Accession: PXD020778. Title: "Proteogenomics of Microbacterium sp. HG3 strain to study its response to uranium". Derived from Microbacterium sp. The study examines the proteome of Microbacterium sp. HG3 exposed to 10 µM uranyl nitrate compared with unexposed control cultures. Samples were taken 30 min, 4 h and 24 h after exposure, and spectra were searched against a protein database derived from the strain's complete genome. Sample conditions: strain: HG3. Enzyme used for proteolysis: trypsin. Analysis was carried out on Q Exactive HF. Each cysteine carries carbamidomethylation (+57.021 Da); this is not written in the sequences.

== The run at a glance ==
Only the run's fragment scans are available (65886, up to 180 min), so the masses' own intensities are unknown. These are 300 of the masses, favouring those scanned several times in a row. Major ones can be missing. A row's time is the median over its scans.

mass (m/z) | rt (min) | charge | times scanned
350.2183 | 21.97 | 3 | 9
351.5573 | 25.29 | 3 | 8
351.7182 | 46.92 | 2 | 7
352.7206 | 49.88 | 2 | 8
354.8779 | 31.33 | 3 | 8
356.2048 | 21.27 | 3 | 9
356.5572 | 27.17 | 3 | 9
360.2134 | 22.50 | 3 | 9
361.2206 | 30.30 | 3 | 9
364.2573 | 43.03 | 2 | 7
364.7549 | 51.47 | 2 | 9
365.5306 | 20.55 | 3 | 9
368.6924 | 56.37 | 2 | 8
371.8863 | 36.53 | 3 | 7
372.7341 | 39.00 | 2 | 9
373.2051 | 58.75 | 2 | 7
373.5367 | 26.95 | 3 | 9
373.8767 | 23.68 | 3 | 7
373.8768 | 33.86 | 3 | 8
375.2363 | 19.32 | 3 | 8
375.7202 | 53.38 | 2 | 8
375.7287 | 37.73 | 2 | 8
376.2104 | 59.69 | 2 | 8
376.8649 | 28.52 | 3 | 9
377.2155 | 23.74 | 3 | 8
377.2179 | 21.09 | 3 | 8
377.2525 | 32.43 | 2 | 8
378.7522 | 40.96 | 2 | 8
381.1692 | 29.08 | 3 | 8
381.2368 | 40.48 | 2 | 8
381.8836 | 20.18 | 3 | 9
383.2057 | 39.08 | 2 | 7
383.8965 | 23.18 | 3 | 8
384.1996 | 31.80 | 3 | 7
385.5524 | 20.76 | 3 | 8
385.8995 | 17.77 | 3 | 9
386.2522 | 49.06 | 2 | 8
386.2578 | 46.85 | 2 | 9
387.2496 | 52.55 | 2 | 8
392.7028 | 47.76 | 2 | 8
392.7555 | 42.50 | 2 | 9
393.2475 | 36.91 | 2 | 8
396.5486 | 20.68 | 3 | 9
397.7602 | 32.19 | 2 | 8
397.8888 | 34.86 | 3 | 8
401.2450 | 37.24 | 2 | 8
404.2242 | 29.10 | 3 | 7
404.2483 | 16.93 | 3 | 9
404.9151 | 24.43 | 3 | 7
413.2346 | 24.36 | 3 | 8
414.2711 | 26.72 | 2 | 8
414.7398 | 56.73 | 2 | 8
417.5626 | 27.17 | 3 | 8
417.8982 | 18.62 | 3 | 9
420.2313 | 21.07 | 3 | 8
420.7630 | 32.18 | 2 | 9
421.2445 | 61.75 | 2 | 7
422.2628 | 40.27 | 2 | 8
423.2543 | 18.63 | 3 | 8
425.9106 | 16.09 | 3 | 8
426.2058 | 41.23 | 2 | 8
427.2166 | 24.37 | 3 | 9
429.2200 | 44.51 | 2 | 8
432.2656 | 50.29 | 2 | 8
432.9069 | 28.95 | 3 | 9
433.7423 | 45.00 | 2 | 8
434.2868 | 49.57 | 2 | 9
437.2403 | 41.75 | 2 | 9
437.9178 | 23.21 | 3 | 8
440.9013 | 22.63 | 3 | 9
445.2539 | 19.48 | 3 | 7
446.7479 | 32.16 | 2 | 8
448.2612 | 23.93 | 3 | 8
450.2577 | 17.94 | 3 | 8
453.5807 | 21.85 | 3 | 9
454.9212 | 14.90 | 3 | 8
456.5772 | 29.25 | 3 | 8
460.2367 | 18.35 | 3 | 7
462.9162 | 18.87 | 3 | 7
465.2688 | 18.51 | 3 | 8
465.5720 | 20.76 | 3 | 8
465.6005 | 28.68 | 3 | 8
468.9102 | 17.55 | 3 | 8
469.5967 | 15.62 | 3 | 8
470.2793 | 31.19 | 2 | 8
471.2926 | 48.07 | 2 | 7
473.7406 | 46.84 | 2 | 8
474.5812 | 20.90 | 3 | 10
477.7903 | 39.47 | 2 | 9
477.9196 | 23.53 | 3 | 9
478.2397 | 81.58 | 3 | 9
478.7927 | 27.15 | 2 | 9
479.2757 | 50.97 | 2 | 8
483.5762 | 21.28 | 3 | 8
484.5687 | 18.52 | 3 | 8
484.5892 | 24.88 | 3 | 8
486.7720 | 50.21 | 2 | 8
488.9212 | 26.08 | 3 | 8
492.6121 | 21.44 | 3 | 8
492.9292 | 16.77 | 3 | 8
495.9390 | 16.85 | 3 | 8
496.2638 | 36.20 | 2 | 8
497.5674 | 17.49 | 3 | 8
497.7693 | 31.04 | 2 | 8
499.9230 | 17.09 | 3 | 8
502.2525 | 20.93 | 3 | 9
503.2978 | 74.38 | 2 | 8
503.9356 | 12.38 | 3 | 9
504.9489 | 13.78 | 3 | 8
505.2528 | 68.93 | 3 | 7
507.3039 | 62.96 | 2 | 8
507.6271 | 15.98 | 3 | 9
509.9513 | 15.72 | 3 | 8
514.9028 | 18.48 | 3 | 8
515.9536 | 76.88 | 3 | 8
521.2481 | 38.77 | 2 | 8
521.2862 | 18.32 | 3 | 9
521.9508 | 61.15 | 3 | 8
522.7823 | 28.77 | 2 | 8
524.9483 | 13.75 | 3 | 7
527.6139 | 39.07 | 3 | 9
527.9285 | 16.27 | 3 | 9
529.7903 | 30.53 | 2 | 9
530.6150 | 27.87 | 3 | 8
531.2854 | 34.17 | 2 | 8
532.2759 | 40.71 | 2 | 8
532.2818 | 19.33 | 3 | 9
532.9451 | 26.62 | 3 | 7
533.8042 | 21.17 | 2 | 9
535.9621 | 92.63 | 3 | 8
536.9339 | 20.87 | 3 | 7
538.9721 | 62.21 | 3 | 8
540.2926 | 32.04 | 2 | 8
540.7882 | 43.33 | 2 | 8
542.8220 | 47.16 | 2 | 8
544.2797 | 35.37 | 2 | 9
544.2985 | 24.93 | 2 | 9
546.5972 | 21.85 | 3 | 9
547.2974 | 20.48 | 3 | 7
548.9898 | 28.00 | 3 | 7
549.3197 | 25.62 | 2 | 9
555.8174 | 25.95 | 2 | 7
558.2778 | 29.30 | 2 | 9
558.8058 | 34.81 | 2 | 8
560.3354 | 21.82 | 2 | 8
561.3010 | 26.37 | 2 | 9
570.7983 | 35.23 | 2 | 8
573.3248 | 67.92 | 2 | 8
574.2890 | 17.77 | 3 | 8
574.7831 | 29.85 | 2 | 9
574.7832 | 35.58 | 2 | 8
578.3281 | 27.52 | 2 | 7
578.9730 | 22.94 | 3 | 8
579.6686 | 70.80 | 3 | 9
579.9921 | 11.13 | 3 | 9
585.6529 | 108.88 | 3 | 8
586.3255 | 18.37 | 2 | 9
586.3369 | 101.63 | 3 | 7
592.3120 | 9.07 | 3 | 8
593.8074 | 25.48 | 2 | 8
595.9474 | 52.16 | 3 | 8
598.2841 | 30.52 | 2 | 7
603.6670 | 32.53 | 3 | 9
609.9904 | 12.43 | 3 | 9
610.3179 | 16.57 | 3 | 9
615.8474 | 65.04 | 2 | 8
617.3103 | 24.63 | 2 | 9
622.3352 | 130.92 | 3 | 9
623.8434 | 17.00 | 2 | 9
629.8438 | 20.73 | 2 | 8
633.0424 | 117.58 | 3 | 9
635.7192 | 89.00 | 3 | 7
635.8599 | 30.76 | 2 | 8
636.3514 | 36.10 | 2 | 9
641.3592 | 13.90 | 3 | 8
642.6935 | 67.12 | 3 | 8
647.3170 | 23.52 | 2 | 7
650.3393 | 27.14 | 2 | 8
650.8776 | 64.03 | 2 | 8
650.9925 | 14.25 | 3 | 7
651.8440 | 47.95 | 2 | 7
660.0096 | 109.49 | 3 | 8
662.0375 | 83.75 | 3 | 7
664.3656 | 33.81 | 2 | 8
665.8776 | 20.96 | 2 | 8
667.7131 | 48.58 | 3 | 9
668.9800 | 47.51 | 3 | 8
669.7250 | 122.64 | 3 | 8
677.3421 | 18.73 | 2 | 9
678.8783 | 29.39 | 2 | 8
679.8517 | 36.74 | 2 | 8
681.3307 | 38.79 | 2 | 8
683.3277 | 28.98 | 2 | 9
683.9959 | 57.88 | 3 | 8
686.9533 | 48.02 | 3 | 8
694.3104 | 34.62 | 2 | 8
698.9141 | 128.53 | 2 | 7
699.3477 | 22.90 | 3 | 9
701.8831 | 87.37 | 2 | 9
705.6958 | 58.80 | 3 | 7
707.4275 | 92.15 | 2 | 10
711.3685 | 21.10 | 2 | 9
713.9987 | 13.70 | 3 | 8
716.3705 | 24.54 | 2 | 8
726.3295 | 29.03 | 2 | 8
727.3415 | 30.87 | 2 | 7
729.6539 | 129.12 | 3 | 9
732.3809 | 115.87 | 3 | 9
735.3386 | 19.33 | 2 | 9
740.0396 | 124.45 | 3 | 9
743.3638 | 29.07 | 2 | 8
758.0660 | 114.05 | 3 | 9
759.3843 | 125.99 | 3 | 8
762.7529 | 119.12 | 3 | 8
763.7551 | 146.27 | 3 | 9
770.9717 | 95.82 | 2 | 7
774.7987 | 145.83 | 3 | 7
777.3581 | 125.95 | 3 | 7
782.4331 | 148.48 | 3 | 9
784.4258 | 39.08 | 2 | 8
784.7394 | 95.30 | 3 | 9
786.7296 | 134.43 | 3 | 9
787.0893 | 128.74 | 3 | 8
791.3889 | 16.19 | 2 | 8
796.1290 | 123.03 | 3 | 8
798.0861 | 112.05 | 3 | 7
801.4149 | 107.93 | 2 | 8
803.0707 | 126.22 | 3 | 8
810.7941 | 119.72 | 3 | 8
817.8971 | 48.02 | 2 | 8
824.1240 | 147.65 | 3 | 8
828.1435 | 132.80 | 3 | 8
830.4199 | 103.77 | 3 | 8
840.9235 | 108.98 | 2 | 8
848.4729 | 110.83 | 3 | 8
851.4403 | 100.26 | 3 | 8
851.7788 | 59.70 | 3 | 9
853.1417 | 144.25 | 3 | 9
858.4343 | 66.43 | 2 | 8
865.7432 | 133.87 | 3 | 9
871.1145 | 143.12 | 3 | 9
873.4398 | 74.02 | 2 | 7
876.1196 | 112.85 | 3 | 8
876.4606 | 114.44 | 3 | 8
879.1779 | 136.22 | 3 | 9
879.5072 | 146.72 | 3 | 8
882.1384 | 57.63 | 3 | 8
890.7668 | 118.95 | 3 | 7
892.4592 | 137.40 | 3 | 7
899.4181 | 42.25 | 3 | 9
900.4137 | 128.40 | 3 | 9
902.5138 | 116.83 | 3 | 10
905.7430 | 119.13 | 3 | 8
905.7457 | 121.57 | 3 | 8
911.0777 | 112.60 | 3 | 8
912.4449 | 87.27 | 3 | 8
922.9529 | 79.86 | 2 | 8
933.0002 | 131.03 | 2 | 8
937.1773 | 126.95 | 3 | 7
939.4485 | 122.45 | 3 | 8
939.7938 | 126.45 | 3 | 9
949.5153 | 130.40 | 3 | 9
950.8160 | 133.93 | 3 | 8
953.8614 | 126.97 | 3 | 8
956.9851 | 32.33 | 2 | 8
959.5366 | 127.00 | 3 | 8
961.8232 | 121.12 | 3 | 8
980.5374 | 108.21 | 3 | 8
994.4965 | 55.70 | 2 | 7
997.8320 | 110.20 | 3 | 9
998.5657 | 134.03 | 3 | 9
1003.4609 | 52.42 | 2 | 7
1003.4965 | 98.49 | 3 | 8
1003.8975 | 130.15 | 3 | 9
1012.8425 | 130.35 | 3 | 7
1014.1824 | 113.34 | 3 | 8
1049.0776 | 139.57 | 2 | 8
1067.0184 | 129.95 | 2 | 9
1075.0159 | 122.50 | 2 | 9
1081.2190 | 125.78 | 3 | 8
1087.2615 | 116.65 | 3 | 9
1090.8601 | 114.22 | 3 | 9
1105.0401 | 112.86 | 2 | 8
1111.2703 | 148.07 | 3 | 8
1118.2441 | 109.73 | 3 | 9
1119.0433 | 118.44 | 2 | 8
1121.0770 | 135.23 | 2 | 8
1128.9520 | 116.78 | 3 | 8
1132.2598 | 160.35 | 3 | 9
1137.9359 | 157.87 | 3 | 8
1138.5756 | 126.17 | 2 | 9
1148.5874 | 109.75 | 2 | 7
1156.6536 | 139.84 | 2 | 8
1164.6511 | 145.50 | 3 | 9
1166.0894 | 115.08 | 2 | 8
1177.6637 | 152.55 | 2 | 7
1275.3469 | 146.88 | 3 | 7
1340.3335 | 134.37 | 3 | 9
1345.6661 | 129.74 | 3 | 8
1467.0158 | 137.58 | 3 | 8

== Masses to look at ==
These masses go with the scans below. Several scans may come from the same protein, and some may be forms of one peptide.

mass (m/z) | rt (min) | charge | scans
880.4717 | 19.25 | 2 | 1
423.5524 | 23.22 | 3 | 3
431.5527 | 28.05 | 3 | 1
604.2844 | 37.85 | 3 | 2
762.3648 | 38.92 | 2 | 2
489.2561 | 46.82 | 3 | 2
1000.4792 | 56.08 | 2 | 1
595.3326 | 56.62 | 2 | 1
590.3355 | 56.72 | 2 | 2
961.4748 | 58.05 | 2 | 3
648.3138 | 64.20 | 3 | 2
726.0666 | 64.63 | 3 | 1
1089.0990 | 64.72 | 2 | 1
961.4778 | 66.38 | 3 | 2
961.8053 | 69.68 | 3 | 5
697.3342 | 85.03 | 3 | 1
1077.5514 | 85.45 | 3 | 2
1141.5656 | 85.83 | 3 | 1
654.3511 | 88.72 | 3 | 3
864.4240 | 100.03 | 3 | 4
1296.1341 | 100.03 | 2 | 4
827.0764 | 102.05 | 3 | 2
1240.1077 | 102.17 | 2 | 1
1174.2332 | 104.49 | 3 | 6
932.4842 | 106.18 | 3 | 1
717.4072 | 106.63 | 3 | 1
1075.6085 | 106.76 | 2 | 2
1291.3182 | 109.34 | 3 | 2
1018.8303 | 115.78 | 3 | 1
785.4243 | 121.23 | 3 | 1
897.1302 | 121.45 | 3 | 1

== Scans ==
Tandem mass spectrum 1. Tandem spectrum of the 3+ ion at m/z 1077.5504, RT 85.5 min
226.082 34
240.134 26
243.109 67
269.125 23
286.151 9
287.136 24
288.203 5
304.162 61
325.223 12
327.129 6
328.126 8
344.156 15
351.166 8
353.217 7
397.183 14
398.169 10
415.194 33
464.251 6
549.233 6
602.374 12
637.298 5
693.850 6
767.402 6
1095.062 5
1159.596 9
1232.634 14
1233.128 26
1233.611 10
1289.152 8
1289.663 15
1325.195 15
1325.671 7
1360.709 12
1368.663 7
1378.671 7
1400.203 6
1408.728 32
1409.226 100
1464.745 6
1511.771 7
Ions assigned: 240.134 = PAA internal, 243.109 = GGQ internal, 269.125 = b3-H2O, 287.136 = b3, 344.156 = TNQ internal, 353.217 = PAAI internal, 397.183 = b4-H2O, 398.169 = b4-NH3, 415.194 = b4, 602.374 = y5, 637.298 = b7-NH3, 767.402 = b8, 1095.062 = y20++, 1232.634 = y22++, 1233.128 = y22++ 13C, 1289.152 = y23++, 1289.663 = y23++ 13C, 1368.663 = y12-NH3, 1400.203 = y26-NH3++, 1408.728 = y26++, 1409.226 = y26++ 13C
Possible identities:
- ATNQPAAIFQSFTIGGQLPHFSGEEGTLRR - 60%
Protein: ABC transporter substrate-binding protein (MLI01_17770, A0A4Y4B843, Microbacterium maritypicum), if the peptide is right

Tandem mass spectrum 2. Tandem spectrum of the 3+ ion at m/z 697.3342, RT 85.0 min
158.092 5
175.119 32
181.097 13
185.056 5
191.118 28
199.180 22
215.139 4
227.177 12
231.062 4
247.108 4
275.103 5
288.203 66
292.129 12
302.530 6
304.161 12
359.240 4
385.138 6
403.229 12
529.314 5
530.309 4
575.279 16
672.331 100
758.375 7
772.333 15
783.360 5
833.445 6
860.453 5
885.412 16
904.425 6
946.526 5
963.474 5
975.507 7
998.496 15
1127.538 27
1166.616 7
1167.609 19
Ions assigned: 158.092 = y1-NH3, 175.119 = y1, 199.180 = LL-CO internal, 227.177 = LL internal, 231.062 = b2, 288.203 = y2, 292.129 = YQ internal, 385.138 = PGDD internal, 403.229 = y3, 575.279 = y5, 672.331 = y6, 772.333 = b7, 783.360 = y7-NH3, 885.412 = b8, 998.496 = b9, 1127.538 = b10
Possible identities:
- DDVSFHALLEYQPGDDLR - 99%
Protein: DUF58 domain-containing protein (F6W70_12115, A0AAD3ZY18, Microbacterium maritypicum)

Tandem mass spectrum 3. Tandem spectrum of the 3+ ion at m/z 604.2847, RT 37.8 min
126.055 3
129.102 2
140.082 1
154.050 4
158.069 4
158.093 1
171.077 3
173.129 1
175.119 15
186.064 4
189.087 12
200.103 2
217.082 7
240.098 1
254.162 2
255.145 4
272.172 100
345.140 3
Ions assigned: 158.093 = y1-NH3, 175.119 = y1, 189.087 = ES-CO internal, 200.103 = QA internal, 217.082 = ES internal, 254.162 = y2-H2O, 255.145 = y2-NH3, 272.172 = y2
Possible identities:
- SQAESCGVPAPAGQAGAPR - 60%
Protein: tRNA-2-methylthio-N(6)-dimethylallyladenosine synthase (miaB, A0A147F244, Microbacterium testaceum), if the peptide is right

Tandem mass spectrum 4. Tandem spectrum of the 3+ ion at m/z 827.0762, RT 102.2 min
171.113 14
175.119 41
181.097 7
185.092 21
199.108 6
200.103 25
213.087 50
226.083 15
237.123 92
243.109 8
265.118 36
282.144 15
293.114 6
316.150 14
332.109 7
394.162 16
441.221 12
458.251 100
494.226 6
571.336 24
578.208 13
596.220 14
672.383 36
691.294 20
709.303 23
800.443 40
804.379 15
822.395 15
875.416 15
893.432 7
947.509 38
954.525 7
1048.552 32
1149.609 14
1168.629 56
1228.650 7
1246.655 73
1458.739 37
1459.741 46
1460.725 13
Ions assigned: 171.113 = PT-CO internal, 175.119 = y1, 181.097 = PT-H2O internal, 185.092 = PD-CO internal, 199.108 = PT internal, 200.103 = AQ internal, 213.087 = PD internal, 237.123 = a2, 265.118 = b2, 293.114 = YE internal, 316.150 = SDL internal, 332.109 = ESD internal, 394.162 = b3, 441.221 = y3-NH3, 458.251 = y3, 571.336 = y4, 578.208 = b5-H2O, 596.220 = b5, 672.383 = y5, 691.294 = b6-H2O, 709.303 = b6, 800.443 = y6, 804.379 = b7-H2O, 822.395 = b7, 875.416 = b8-H2O, 893.432 = b8, 947.509 = y7, 1048.552 = y8, 1149.609 = y9, 1228.650 = y10-H2O, 1246.655 = y10, 1458.739 = y12, 1459.741 = y12 13C
Possible identities:
- TYESDLLAQPDPTTFQTLPWR - 99%
Protein: Type I glutamate--ammonia ligase (glnA, A0ACD4BAU1, Microbacterium maritypicum)

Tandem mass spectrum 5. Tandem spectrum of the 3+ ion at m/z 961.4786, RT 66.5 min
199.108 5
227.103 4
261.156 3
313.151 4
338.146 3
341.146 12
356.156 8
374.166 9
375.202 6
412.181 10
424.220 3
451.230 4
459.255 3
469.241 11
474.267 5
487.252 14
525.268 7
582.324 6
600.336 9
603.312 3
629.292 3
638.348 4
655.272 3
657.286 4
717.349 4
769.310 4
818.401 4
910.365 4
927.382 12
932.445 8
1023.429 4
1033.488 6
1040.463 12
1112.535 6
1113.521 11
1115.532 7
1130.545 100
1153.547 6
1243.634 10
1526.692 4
Ions assigned: 199.108 = PT internal, 227.103 = EP internal, 261.156 = y3, 313.151 = PTN internal, 341.146 = PEN internal, 356.156 = b5-H2O, 374.166 = b5, 375.202 = y4, 412.181 = PENA internal, 459.255 = a6, 469.241 = b6-H2O, 474.267 = y5, 487.252 = b6, 525.268 = PENAL internal, 582.324 = b7-H2O, 600.336 = b7, 603.312 = y6, 638.348 = PENALI internal, 657.286 = PTNTNE internal, 717.349 = y7, 818.401 = y8, 932.445 = y9, 1033.488 = y10, 1112.535 = y11-H2O, 1113.521 = y11-NH3, 1115.532 = b13, 1130.545 = y11, 1243.634 = y12, 1526.692 = b17
Possible identities:
- GSASAIISANGGEPENALIPTNTNEVNGGK - 99%
Protein: ABC transporter substrate-binding protein (MLI01_17770, A0A4Y4B843, Microbacterium maritypicum)

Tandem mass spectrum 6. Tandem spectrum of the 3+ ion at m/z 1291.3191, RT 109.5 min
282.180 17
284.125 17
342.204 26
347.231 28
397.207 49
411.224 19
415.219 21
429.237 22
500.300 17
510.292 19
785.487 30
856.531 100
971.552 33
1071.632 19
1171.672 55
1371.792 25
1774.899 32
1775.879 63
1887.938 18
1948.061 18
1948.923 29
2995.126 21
Ions assigned: 284.125 = DAP internal, 342.204 = b3, 347.231 = y3, 411.224 = b4-H2O, 415.219 = LDSV internal, 429.237 = b4, 510.292 = b5-H2O, 785.487 = y7, 856.531 = y8, 971.552 = y9, 1171.672 = y11, 1371.792 = y13
Possible identities:
- ILDSVFAGLAFYDGDGALVNDM(+15.99)AESITVDAPNKVTVK - 60%
Protein: ABC transporter substrate-binding protein (MLI01_17770, A0A4Y4B843, Microbacterium maritypicum), if the peptide is right

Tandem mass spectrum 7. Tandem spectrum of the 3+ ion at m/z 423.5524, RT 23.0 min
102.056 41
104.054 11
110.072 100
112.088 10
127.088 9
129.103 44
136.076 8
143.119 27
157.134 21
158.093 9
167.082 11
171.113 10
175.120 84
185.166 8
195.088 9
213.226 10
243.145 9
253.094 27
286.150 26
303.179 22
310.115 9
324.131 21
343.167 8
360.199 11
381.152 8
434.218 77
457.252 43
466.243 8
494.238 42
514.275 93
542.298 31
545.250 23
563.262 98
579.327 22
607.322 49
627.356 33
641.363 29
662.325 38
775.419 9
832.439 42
Ions assigned: 102.056 = immonium E, 104.054 = immonium M, 110.072 = immonium H, 112.088 = immonium R-NH3, 143.119 = GL-CO internal, 157.134 = a2, 158.093 = y1-NH3, 171.113 = GL internal, 175.120 = y1, 195.088 = HG internal, 253.094 = DH internal, 286.150 = y2-NH3, 303.179 = y2, 310.115 = DHG internal, 324.131 = ADH internal, 381.152 = ADHG internal, 434.218 = y3, 466.243 = a5, 494.238 = b5, 545.250 = y4-H2O, 563.262 = y4, 579.327 = a6, 607.322 = b6, 662.325 = y5, 775.419 = y6, 832.439 = y7
Possible identities:
- LADHGLVEMQR - 99%
Protein: GntR family transcriptional regulator (NMQ05_03385, A0ACD4B805, Microbacterium maritypicum)
Probable second peptide in the scan: KNDLAVLGPNAR, 3+, precursor 423.24. Ions: 243.145 = b2, 360.199 = y3, 457.252 = y4, 514.275 = y5, 542.298 = b5, 627.356 = y6, 641.363 = b6

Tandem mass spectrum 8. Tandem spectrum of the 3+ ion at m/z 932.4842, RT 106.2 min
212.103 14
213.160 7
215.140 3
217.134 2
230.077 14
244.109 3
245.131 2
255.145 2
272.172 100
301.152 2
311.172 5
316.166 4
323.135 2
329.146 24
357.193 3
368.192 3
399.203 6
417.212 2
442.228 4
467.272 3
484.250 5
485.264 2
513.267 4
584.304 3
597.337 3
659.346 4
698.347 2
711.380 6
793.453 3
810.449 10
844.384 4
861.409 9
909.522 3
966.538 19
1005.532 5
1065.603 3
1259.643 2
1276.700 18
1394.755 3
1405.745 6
Ions assigned: 212.103 = PN internal, 213.160 = VL internal, 215.140 = TI internal, 217.134 = PF-CO internal, 230.077 = b2, 245.131 = PF internal, 255.145 = y2-NH3, 272.172 = y2, 301.152 = a3, 311.172 = PNV internal, 316.166 = PFA internal, 329.146 = b3, 368.192 = PNVG internal, 417.212 = PFAT internal, 442.228 = b4, 484.250 = y4, 513.267 = b5, 584.304 = b6, 597.337 = y5, 698.347 = b7, 711.380 = y6, 810.449 = y7, 844.384 = b8-NH3, 861.409 = b8, 909.522 = y8, 966.538 = y9, 1065.603 = y10, 1276.700 = y12, 1405.745 = y13
Possible identities:
- NDVLAANYPFATIEPNVGVVNLPDPR - 99%
Protein: Ribosome-binding ATPase YchF (ychF, A0AAD3X3V4, Microbacterium maritypicum)

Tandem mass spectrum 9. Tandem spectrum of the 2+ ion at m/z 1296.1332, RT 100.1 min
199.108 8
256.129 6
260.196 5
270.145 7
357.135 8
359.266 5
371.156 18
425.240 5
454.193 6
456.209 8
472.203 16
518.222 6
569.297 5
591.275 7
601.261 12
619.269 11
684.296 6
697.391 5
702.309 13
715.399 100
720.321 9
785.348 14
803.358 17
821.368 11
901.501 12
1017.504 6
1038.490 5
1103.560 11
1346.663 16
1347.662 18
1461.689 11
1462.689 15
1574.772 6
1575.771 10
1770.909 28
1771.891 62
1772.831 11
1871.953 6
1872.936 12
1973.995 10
Ions assigned: 199.108 = b2, 256.129 = PAS internal, 260.196 = y2, 270.145 = b3, 359.266 = y3, 371.156 = PASD internal, 425.240 = PVID internal, 454.193 = b5-H2O, 456.209 = PGSDV internal, 472.203 = b5, 518.222 = PASDF internal, 569.297 = PGSDVL internal, 591.275 = a6, 601.261 = b6-H2O, 619.269 = b6, 697.391 = y7-H2O, 702.309 = b7-H2O, 715.399 = y7, 720.321 = b7, 803.358 = b8-H2O, 821.368 = b8, 901.501 = y9, 1103.560 = y11, 1346.663 = y13, 1347.662 = y13 13C, 1461.689 = y14, 1462.689 = y14 13C, 1574.772 = y15, 1575.771 = y15 13C, 1770.909 = y17, 1871.953 = y18
Possible identities:
- TPASDFTTPVIDGWSDSVPGSDVLK - 99%
Protein: ABC transporter substrate-binding protein (MLI01_17770, A0A4Y4B843, Microbacterium maritypicum)

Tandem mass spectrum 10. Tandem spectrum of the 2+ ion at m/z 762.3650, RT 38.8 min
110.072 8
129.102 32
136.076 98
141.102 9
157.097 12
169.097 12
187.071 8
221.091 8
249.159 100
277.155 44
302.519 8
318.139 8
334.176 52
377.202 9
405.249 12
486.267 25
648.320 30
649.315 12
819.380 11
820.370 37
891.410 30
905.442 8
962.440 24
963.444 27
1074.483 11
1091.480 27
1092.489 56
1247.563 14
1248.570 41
Ions assigned: 129.102 = y1-H2O, 136.076 = immonium Y, 157.097 = GV internal, 221.091 = YG internal, 249.159 = a2, 277.155 = b2, 334.176 = b3, 377.202 = y3, 648.320 = y6, 820.370 = y8, 891.410 = y9, 962.440 = y10, 963.444 = y10 13C, 1091.480 = y11, 1247.563 = y13, 1248.570 = b13
Possible identities:
- LYGVEAAGDGVDTEK - 99%
Protein: Tryptophan synthase beta chain (trpB, A0AAJ5VEG7, Microbacterium maritypicum)

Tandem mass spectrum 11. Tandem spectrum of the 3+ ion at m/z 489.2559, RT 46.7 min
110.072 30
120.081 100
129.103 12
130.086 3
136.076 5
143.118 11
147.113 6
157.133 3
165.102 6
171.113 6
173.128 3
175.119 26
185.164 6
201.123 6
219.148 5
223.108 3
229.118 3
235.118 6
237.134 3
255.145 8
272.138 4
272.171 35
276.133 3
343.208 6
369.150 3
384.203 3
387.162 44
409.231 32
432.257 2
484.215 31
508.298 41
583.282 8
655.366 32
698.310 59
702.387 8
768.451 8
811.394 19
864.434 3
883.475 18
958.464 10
Ions assigned: 110.072 = immonium H, 120.081 = immonium F, 175.119 = y1, 201.123 = DL-CO internal, 229.118 = DL internal, 235.118 = HP internal, 237.134 = VH internal, 255.145 = y2-NH3, 272.138 = b2, 272.171 = y2, 369.150 = b3-H2O, 384.203 = FVH internal, 387.162 = b3, 409.231 = y3, 484.215 = b4, 508.298 = y4, 583.282 = b5, 655.366 = y5, 698.310 = b6, 768.451 = y6, 811.394 = b7, 883.475 = y7, 958.464 = b8
Possible identities:
- RDDPVDLFVHPR - 99%
Protein: DUF58 domain-containing protein (F6W70_12115, A0AAD3ZY18, Microbacterium maritypicum)

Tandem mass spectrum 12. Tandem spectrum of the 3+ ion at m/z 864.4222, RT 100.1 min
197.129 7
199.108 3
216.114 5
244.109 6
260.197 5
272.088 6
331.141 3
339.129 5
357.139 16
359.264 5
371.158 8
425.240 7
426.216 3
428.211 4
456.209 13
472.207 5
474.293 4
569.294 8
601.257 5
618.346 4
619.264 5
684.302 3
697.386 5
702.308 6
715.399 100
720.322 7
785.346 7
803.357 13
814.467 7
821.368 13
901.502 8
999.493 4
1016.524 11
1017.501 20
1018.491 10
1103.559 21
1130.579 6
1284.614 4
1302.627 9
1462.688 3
The same neutral mass as scan 9, at another charge and at about the same time. The peaks in common include scan 9's b6, b7, b8, y2, y3, y7, y9 and y11.
Ions assigned: 197.129 = PV internal, 199.108 = b2, 216.114 = GW-CO internal, 244.109 = GW internal, 260.197 = y2, 331.141 = GWS internal, 357.139 = PGSD internal, 359.264 = y3, 371.158 = PASD internal, 425.240 = PVID internal, 456.209 = PGSDV internal, 472.207 = b5, 474.293 = y4, 569.294 = PGSDVL internal, 601.257 = b6-H2O, 618.346 = y6, 619.264 = b6, 697.386 = y7-H2O, 702.308 = b7-H2O, 715.399 = y7, 720.322 = b7, 803.357 = b8-H2O, 814.467 = y8, 821.368 = b8, 901.502 = y9, 1016.524 = y10, 1017.501 = b10, 1103.559 = y11, 1130.579 = b11, 1284.614 = b13-H2O, 1302.627 = b13
Possible identities:
- TPASDFTTPVIDGWSDSVPGSDVLK - 99%
Protein: ABC transporter substrate-binding protein (MLI01_17770, A0A4Y4B843, Microbacterium maritypicum)

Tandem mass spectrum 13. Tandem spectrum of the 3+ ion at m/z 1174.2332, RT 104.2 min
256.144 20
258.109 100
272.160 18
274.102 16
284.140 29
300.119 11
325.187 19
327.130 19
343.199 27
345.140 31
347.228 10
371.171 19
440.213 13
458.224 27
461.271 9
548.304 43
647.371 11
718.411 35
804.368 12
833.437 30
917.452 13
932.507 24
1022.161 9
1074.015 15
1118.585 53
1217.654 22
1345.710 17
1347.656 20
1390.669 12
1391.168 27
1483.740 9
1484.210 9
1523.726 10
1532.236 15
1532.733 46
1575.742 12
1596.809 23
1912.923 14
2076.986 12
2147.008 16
Ions assigned: 256.144 = PW-CO internal, 258.109 = b3, 272.160 = AIS internal, 284.140 = PW internal, 347.228 = y3, 371.171 = SPW internal, 440.213 = b5-H2O, 458.224 = b5, 461.271 = y4, 548.304 = y5, 647.371 = y6, 718.411 = y7, 833.437 = y8, 932.507 = y9, 1074.015 = y20++, 1118.585 = y10, 1217.654 = y11, 1345.710 = y12, 1390.669 = y26++, 1391.168 = y26++ 13C, 1523.726 = y28-NH3++, 1532.236 = y28++, 1532.733 = y28++ 13C, 1575.742 = y29++, 1596.809 = y15, 1912.923 = y18, 2147.008 = y20
Possible identities:
- ADAISPWSGTFQIAYNSDGGHQVWVDAVSNSLK - 99%
Protein: ABC transporter substrate-binding protein (MLI01_17770, A0A4Y4B843, Microbacterium maritypicum)

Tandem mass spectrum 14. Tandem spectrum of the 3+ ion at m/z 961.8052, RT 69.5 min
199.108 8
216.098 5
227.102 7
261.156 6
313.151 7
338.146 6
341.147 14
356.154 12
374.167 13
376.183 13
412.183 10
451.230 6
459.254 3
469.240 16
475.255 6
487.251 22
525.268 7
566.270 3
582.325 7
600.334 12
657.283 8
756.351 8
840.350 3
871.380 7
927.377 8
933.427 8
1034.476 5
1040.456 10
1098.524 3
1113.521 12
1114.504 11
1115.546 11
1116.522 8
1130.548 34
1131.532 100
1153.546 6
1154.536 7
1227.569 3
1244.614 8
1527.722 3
Relative to scan 5, this peptide measures about 0.98 Da heavier. Shared peaks include scan 5's b5, b6, b7, b13 and y3. Moved by the same mass: that scan's y4 to 376.183, y5 to 475.255, y9 to 933.427, y10 to 1034.476, y11 to 1131.532.
Ions assigned: 199.108 = PT internal, 216.098 = b3, 227.102 = EP internal, 261.156 = y3, 313.151 = PTN internal, 341.147 = PEN internal, 356.154 = b5-H2O, 374.167 = b5, 376.183 = y4, 412.183 = PENA internal, 459.254 = a6, 469.240 = b6-H2O, 475.255 = y5, 487.251 = b6, 525.268 = PENAL internal, 566.270 = y11++, 582.325 = b7-H2O, 600.334 = b7, 657.283 = PTNTNE internal, 933.427 = y9, 1034.476 = y10, 1113.521 = y11-H2O, 1114.504 = y11-NH3, 1115.546 = b13, 1131.532 = y11, 1244.614 = y12
Possible identities:
- GSASAIISANGGEPENALIPTNTNEVN(+0.98)GGK - 90%
Protein: ABC transporter substrate-binding protein (MLI01_17770, A0A4Y4B843, Microbacterium maritypicum)

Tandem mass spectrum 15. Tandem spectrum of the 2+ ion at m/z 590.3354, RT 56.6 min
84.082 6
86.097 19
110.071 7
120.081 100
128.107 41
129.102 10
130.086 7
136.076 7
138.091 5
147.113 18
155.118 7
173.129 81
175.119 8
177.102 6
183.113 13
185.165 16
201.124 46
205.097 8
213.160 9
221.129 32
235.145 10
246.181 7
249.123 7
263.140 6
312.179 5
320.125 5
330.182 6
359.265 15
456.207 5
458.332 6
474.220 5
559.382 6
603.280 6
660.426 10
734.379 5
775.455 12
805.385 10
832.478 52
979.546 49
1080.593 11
Ions assigned: 84.082 = immonium K-NH3, 86.097 = immonium L/I, 120.081 = immonium F, 129.102 = y1-H2O, 130.086 = y1-NH3, 147.113 = y1, 173.129 = a2, 177.102 = FG-CO internal, 183.113 = b2-H2O, 185.165 = VL-CO internal, 201.124 = b2, 205.097 = FG internal, 213.160 = VL internal, 221.129 = TF-CO internal, 246.181 = y2, 249.123 = TF internal, 320.125 = FGD internal, 330.182 = b3-H2O, 359.265 = y3, 458.332 = y4, 559.382 = y5, 603.280 = b6-H2O, 660.426 = y6, 775.455 = y7, 832.478 = y8, 979.546 = y9, 1080.593 = y10
Possible identities:
- VTFGDTTVLVK - 99%

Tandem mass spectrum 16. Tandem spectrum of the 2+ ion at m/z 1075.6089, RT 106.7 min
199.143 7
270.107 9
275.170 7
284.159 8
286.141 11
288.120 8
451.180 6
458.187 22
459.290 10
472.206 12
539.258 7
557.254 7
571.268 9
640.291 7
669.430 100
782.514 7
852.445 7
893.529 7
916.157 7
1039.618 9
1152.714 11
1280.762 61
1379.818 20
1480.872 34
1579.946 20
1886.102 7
Ions assigned: 199.143 = VV internal, 275.170 = y2, 286.141 = b3, 459.290 = y4, 472.206 = b5, 571.268 = b6, 669.430 = y6, 782.514 = y7, 852.445 = b9-H2O, 1039.618 = y9, 1152.714 = y10, 1280.762 = y12, 1379.818 = y13, 1480.872 = y14, 1579.946 = y15
Possible identities:
- IGDADVVTVGALEQIPLALQK - 99%
Protein: DUF58 domain-containing protein (F6W70_12115, A0AAD3ZY18, Microbacterium maritypicum)

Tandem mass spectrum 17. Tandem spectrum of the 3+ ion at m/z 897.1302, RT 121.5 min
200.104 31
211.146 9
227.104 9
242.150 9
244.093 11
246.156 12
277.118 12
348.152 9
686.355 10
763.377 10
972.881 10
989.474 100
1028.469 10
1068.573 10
Ions assigned: 200.104 = b2, 211.146 = PL internal, 227.104 = PE internal, 242.150 = QL internal, 277.118 = FE internal, 686.355 = b7, 763.377 = y7, 989.474 = y9, 1068.573 = b11
Possible identities:
- AQLTGSQPLATAFEALVPEMASGEIR isolated at M+2 - 60%

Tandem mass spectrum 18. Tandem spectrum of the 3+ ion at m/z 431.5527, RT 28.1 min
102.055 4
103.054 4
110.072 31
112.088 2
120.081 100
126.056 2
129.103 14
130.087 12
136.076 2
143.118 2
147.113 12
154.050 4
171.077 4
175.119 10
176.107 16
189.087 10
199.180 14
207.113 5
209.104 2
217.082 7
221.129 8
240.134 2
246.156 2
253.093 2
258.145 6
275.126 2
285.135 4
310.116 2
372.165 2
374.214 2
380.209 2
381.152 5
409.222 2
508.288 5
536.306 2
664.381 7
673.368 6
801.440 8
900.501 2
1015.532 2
Ions assigned: 102.055 = immonium E, 110.072 = immonium H, 120.081 = immonium F, 129.103 = y1-H2O, 130.087 = y1-NH3, 147.113 = y1, 171.077 = TS-H2O internal, 189.087 = TS internal, 221.129 = a2, 258.145 = y2-H2O, 275.126 = HH internal, 285.135 = FH internal, 372.165 = SFH internal, 536.306 = y4, 673.368 = y5
Possible identities:
- FTSFHHFLEK - 90%

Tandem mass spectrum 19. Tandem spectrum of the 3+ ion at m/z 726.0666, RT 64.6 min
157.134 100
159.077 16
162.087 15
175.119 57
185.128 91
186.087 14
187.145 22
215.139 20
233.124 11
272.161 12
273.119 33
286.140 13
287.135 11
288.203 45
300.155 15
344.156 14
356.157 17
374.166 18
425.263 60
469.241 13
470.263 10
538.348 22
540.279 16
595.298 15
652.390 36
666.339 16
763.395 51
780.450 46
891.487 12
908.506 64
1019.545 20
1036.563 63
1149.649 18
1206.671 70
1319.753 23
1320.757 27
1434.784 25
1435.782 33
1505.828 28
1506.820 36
Ions assigned: 157.134 = a2, 159.077 = AS internal, 175.119 = y1, 185.128 = b2, 186.087 = GQ internal, 187.145 = TL-CO internal, 215.139 = TL internal, 272.161 = b3, 273.119 = SGQ internal, 286.140 = DLG internal, 287.135 = GQT internal, 288.203 = y2, 300.155 = LAD internal, 344.156 = ASGQ internal, 374.166 = SGQT internal, 425.263 = y3, 538.348 = y4, 540.279 = b6-H2O, 652.390 = y5, 780.450 = y6, 891.487 = y7-NH3, 908.506 = y7, 1019.545 = y8-NH3, 1036.563 = y8, 1149.649 = y9, 1206.671 = y10, 1319.753 = y11, 1320.757 = y11 13C, 1434.784 = y12, 1435.782 = y12 13C, 1505.828 = y13, 1506.820 = y13 13C
Possible identities:
- IASGQTLADLGLQQQNLHLR - 99%

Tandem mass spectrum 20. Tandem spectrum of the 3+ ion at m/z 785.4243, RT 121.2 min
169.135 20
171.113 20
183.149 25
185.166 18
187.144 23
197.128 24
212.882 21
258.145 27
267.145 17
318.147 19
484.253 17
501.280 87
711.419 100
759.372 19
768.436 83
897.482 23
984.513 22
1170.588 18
Ions assigned: nothing assigned
Possible identities: no reliable match
Several fragments fit a peptide of similar m/z: GLSMVDGVVLLVDASEGPLPQTR, 3+, precursor 785.08. Ions: 171.113 = b2, 258.145 = b3, 501.280 = y4, 711.419 = y6, 759.372 = b8, 768.436 = y7, 897.482 = y8, 984.513 = y9

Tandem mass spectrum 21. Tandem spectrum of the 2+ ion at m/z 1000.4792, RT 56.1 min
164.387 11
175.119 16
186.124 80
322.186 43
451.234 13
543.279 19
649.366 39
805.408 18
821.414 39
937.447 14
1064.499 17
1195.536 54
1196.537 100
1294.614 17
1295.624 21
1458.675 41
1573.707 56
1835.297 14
Ions assigned: 175.119 = y1, 186.124 = GK internal, 322.186 = y2, 451.234 = y3, 543.279 = b5, 649.366 = y5, 805.408 = b7, 821.414 = y7, 1064.499 = b9, 1195.536 = y10, 1294.614 = y11, 1295.624 = y11 13C
Possible identities:
- LEGKDYVMQDGDVVEFR - 99%
Protein: Ribosome-binding ATPase YchF (ychF, A0AAD3X3V4, Microbacterium maritypicum)

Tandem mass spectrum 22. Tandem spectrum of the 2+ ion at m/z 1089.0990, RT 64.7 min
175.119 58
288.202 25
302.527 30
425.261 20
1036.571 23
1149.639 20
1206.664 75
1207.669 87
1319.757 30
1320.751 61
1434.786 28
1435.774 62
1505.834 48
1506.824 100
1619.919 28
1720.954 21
Ions assigned: 175.119 = y1, 288.202 = y2, 425.261 = y3, 1036.571 = y8, 1149.639 = y9, 1206.664 = y10, 1207.669 = y10 13C, 1319.757 = y11, 1320.751 = y11 13C, 1434.786 = y12, 1505.834 = y13
Possible identities:
- IASGQTLADLGLQQQNLHLR isolated at M+1 - 90%

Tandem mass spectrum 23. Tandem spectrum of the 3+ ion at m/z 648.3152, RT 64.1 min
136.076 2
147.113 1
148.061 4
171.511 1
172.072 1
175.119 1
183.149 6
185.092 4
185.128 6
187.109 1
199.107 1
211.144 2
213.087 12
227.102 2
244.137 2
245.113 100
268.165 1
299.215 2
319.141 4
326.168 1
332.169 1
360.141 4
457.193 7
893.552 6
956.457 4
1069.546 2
Ions assigned: 148.061 = y1, 172.072 = NG internal, 183.149 = PI-CO internal, 185.092 = PD-CO internal, 211.144 = PI internal, 213.087 = PD internal, 227.102 = y2-H2O, 245.113 = y2, 268.165 = b3, 319.141 = FNG internal, 360.141 = y3, 457.193 = y4, 956.457 = b9, 1069.546 = b10
Possible identities:
- LGPIDGHHEIFNGVPDPE - 90%

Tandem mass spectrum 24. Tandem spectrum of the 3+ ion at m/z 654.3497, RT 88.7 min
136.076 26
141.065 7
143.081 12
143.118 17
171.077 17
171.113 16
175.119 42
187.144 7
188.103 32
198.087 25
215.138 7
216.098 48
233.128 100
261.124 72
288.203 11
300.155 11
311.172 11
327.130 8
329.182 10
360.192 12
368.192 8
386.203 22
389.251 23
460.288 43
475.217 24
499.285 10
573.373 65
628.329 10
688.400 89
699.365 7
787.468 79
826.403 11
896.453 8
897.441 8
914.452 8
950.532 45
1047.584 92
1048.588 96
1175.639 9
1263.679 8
Ions assigned: 136.076 = immonium Y, 143.118 = LG-CO internal, 171.113 = LG internal, 175.119 = y1, 187.144 = TL-CO internal, 188.103 = a2, 198.087 = b2-H2O, 215.138 = TL internal, 216.098 = b2, 233.128 = PY-CO internal, 261.124 = PY internal, 288.203 = y2, 300.155 = GIE internal, 311.172 = b3-H2O, 329.182 = b3, 360.192 = PYV internal, 368.192 = b4-H2O, 386.203 = b4, 389.251 = y3, 460.288 = y4, 475.217 = PYVD internal, 499.285 = b5, 573.373 = y5, 628.329 = b6, 688.400 = y6, 699.365 = b7, 787.468 = y7, 896.453 = b10-H2O, 914.452 = b10, 950.532 = y8, 1047.584 = y9, 1048.588 = y9 13C, 1175.639 = y11
Possible identities:
- NTLGIEASGAPYVDLATLR - 99%
Protein: ABC transporter substrate-binding protein (MLI01_17770, A0A4Y4B843, Microbacterium maritypicum)

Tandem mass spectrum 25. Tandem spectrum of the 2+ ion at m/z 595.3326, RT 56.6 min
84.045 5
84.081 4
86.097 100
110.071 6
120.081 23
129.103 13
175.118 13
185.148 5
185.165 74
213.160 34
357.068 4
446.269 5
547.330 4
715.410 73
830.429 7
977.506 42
Ions assigned: 86.097 = immonium L/I, 120.081 = immonium F, 175.118 = y1, 185.165 = a2, 213.160 = b2, 446.269 = y4, 547.330 = y5, 715.410 = y7, 830.429 = y8, 977.506 = y9
Possible identities:
- IVFDPATVTAR - 99%

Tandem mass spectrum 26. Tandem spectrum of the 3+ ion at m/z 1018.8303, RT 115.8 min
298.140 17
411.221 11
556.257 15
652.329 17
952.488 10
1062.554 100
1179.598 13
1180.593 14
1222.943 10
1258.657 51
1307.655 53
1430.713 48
Ions assigned: 298.140 = PAE internal, 411.221 = PAEI internal, 556.257 = b5, 652.329 = y6, 1062.554 = y10, 1179.598 = b10, 1180.593 = b10 13C, 1258.657 = y12, 1307.655 = b12, 1430.713 = y14
Possible identities:
- AFAEHPLWNLGAWMGDPVPAEIAFDTAK - 90%

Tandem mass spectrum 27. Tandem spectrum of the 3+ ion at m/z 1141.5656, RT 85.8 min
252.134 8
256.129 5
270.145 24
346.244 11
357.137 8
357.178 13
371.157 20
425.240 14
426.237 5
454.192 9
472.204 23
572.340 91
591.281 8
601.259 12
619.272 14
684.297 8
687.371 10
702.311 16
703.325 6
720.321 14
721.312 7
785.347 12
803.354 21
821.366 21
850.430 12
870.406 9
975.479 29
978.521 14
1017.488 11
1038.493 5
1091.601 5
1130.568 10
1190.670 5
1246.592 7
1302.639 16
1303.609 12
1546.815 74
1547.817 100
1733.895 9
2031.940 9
Relative to scan 9, this peptide measures about 831.42 Da heavier. Shared peaks include that scan's b3, b5, b6, b7 and b8. Moved by the same mass: that scan's y2 to 1091.601 (y9 here), y3 to 1190.670 (y10 here), y7 to 1546.815 (y14 here).
Ions assigned: 252.134 = b3-H2O, 256.129 = PAS internal, 270.145 = b3, 346.244 = y3, 357.178 = b4, 371.157 = PASD internal, 425.240 = PVID internal, 426.237 = PEKA internal, 454.192 = b5-H2O, 472.204 = b5, 572.340 = y5, 591.281 = a6, 601.259 = b6-H2O, 619.272 = b6, 687.371 = y6, 702.311 = b7-H2O, 720.321 = b7, 803.354 = b8-H2O, 821.366 = b8, 850.430 = y7, 978.521 = y8, 1017.488 = b10, 1091.601 = y9, 1130.568 = b11, 1190.670 = y10, 1546.815 = y14, 1547.817 = y14 13C
Possible identities:
- TPASDFTTPVIDGWSDSVPGSDVLKYDPEKAK - 98%
Protein: ABC transporter substrate-binding protein (MLI01_17770, A0A4Y4B843, Microbacterium maritypicum)

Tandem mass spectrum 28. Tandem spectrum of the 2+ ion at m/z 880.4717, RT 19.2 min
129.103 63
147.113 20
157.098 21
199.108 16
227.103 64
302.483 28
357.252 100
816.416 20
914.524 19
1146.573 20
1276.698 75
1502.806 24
Ions assigned: 129.103 = a2, 147.113 = y1, 157.098 = b2, 199.108 = TP internal, 227.103 = PE internal, 357.252 = y3, 914.524 = y9, 1276.698 = y13, 1502.806 = y15
Possible identities:
- GVTPEPGAHTTVAGQPLK - 90%
Protein: Methionyl-tRNA formyltransferase (fmt, A0AAD3X869, Microbacterium maritypicum)

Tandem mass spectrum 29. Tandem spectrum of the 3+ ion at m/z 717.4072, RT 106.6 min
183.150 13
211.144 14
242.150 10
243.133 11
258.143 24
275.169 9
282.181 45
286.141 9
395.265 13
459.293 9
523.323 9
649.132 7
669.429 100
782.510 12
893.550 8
Same neutral mass as scan 16, at another charge and at about the same time. The peaks in common include scan 16's b3, y2, y4, y6 and y7.
Ions assigned: 183.150 = IP-CO internal, 211.144 = IP internal, 242.150 = QI internal, 243.133 = LE internal, 258.143 = a3, 275.169 = y2, 282.181 = PLA internal, 286.141 = b3, 395.265 = IPLA internal, 459.293 = y4, 523.323 = PLALQ internal, 669.429 = y6, 782.510 = y7, 893.550 = y8-NH3
Possible identities:
- IGDADVVTVGALEQIPLALQK - 90%
Protein: DUF58 domain-containing protein (F6W70_12115, A0AAD3ZY18, Microbacterium maritypicum)

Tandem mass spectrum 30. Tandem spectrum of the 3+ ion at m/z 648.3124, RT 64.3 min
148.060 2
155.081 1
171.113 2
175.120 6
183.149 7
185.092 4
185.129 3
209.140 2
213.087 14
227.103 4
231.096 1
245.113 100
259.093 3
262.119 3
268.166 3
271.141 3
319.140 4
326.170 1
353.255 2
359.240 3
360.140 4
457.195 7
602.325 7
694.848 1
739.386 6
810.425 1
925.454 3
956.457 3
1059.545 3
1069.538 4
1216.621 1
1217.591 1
Same precursor as scan 23 and at about the same time. Recurring here: scan 23's b3, b9, b10, y1, y2, y3 and y4.
Ions assigned: 148.060 = y1, 155.081 = GP internal, 171.113 = b2, 185.092 = PD-CO internal, 213.087 = PD internal, 227.103 = y2-H2O, 245.113 = y2, 262.119 = FN internal, 268.166 = b3, 271.141 = NGV internal, 319.140 = FNG internal, 326.170 = PID internal, 360.140 = y3, 457.195 = y4, 956.457 = b9, 1069.538 = b10, 1216.621 = b11
Possible identities:
- LGPIDGHHEIFNGVPDPE - 99%

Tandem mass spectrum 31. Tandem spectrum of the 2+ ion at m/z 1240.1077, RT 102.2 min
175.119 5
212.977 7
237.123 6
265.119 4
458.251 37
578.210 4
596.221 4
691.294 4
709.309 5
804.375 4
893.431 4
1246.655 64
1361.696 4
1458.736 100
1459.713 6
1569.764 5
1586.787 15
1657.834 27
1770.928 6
The same neutral mass as scan 4, in a different charge state and at about the same time. The peaks in common include that scan's b2, b5, b6, b8, y1, y3, y10 and y12.
Ions assigned: 175.119 = y1, 237.123 = a2, 265.119 = b2, 458.251 = y3, 578.210 = b5-H2O, 596.221 = b5, 691.294 = b6-H2O, 709.309 = b6, 804.375 = b7-H2O, 893.431 = b8, 1246.655 = y10, 1361.696 = y11, 1458.736 = y12, 1569.764 = y13-NH3, 1586.787 = y13, 1657.834 = y14, 1770.928 = y15
Possible identities:
- TYESDLLAQPDPTTFQTLPWR - 99%
Protein: Type I glutamate--ammonia ligase (glnA, A0ACD4BAU1, Microbacterium maritypicum)

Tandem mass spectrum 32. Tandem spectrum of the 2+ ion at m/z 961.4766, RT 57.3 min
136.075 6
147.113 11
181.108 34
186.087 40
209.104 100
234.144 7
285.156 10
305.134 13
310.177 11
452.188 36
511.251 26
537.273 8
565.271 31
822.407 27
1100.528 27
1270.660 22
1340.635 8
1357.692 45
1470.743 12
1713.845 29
Ions assigned: 136.075 = immonium Y, 147.113 = y1, 181.108 = a2, 186.087 = AN internal, 209.104 = b2, 305.134 = b3-H2O, 310.177 = y2, 452.188 = b4, 511.251 = y4, 565.271 = b5, 822.407 = b8, 1100.528 = y9, 1270.660 = y11, 1340.635 = y12-NH3, 1357.692 = y12, 1470.743 = y13, 1713.845 = y15
Possible identities:
- HANEISAVTNQFVNSYK - 99%
Protein: Type I glutamate--ammonia ligase (glnA, A0ACD4BAU1, Microbacterium maritypicum)

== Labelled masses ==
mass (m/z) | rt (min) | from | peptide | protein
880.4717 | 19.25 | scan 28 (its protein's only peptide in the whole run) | GVTPEPGAHTTVAGQPLK | fmt (rests on one peptide)
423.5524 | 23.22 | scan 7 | LADHGLVEMQR | GntR family transcriptional regulator (A0ACD4B805)
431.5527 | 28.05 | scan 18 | FTSFHHFLEK | -
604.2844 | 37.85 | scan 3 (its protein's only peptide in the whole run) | SQAESCGVPAPAGQAGAPR (uncertain) | miaB, if the peptide is right (rests on one peptide)
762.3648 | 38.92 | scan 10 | LYGVEAAGDGVDTEK | trpB
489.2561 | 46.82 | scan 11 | RDDPVDLFVHPR | DUF58 domain-containing protein (A0AAD3ZY18)
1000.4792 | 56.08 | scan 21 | LEGKDYVMQDGDVVEFR | ychF
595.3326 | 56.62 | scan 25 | IVFDPATVTAR | -
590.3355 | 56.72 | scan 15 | VTFGDTTVLVK | -
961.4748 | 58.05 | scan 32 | HANEISAVTNQFVNSYK | glnA
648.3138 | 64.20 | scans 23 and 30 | LGPIDGHHEIFNGVPDPE | -
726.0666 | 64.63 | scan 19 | IASGQTLADLGLQQQNLHLR | -
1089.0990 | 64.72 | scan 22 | IASGQTLADLGLQQQNLHLR isolated at M+1 | -
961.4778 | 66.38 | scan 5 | GSASAIISANGGEPENALIPTNTNEVNGGK | ABC transporter substrate-binding protein (A0A4Y4B843)
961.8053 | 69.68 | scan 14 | GSASAIISANGGEPENALIPTNTNEVN(+0.98)GGK | ABC transporter substrate-binding protein (A0A4Y4B843)
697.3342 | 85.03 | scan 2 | DDVSFHALLEYQPGDDLR | DUF58 domain-containing protein (A0AAD3ZY18)
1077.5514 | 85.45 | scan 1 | ATNQPAAIFQSFTIGGQLPHFSGEEGTLRR (uncertain) | ABC transporter substrate-binding protein (A0A4Y4B843), if the peptide is right
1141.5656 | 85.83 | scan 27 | TPASDFTTPVIDGWSDSVPGSDVLKYDPEKAK | ABC transporter substrate-binding protein (A0A4Y4B843)
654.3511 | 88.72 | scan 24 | NTLGIEASGAPYVDLATLR | ABC transporter substrate-binding protein (A0A4Y4B843)
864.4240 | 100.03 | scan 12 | TPASDFTTPVIDGWSDSVPGSDVLK | ABC transporter substrate-binding protein (A0A4Y4B843)
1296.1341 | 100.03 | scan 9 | TPASDFTTPVIDGWSDSVPGSDVLK | ABC transporter substrate-binding protein (A0A4Y4B843)
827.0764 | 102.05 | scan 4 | TYESDLLAQPDPTTFQTLPWR | glnA
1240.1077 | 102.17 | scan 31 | TYESDLLAQPDPTTFQTLPWR | glnA
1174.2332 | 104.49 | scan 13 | ADAISPWSGTFQIAYNSDGGHQVWVDAVSNSLK | ABC transporter substrate-binding protein (A0A4Y4B843)
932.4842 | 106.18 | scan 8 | NDVLAANYPFATIEPNVGVVNLPDPR | ychF
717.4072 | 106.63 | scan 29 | IGDADVVTVGALEQIPLALQK | DUF58 domain-containing protein (A0AAD3ZY18)
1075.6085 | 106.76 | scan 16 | IGDADVVTVGALEQIPLALQK | DUF58 domain-containing protein (A0AAD3ZY18)
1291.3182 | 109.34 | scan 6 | ILDSVFAGLAFYDGDGALVNDM(+15.99)AESITVDAPNKVTVK (uncertain) | ABC transporter substrate-binding protein (A0A4Y4B843), if the peptide is right
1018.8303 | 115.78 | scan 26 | AFAEHPLWNLGAWMGDPVPAEIAFDTAK | -
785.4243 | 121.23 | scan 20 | unassigned | -
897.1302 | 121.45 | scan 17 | AQLTGSQPLATAFEALVPEMASGEIR isolated at M+2 (uncertain) | -

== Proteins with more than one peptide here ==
- Scans 2, 11, 16 and 29: 3 peptides of DUF58 domain-containing protein (F6W70_12115, A0AAD3ZY18, Microbacterium maritypicum). These scans cover residues 185-196, 222-239 and 397-417 of its 420 residues.
- Scans 4, 31 and 32: 2 peptides of Type I glutamate--ammonia ligase (glnA, A0ACD4BAU1, Microbacterium maritypicum). These scans cover residues 62-82 and 279-295 of its 445 residues.
- Scans 5, 9, 12, 13, 14, 24 and 27: 5 peptides of ABC transporter substrate-binding protein (MLI01_17770, A0A4Y4B843, Microbacterium maritypicum). These scans cover residues 37-66, 337-368 and 374-425 of its 547 residues. Scans 1 and 6 may belong here too.
- Scans 8 and 21: 2 peptides of Ribosome-binding ATPase YchF (ychF, A0AAD3X3V4, Microbacterium maritypicum). These scans cover residues 25-50 and 338-354 of its 357 residues.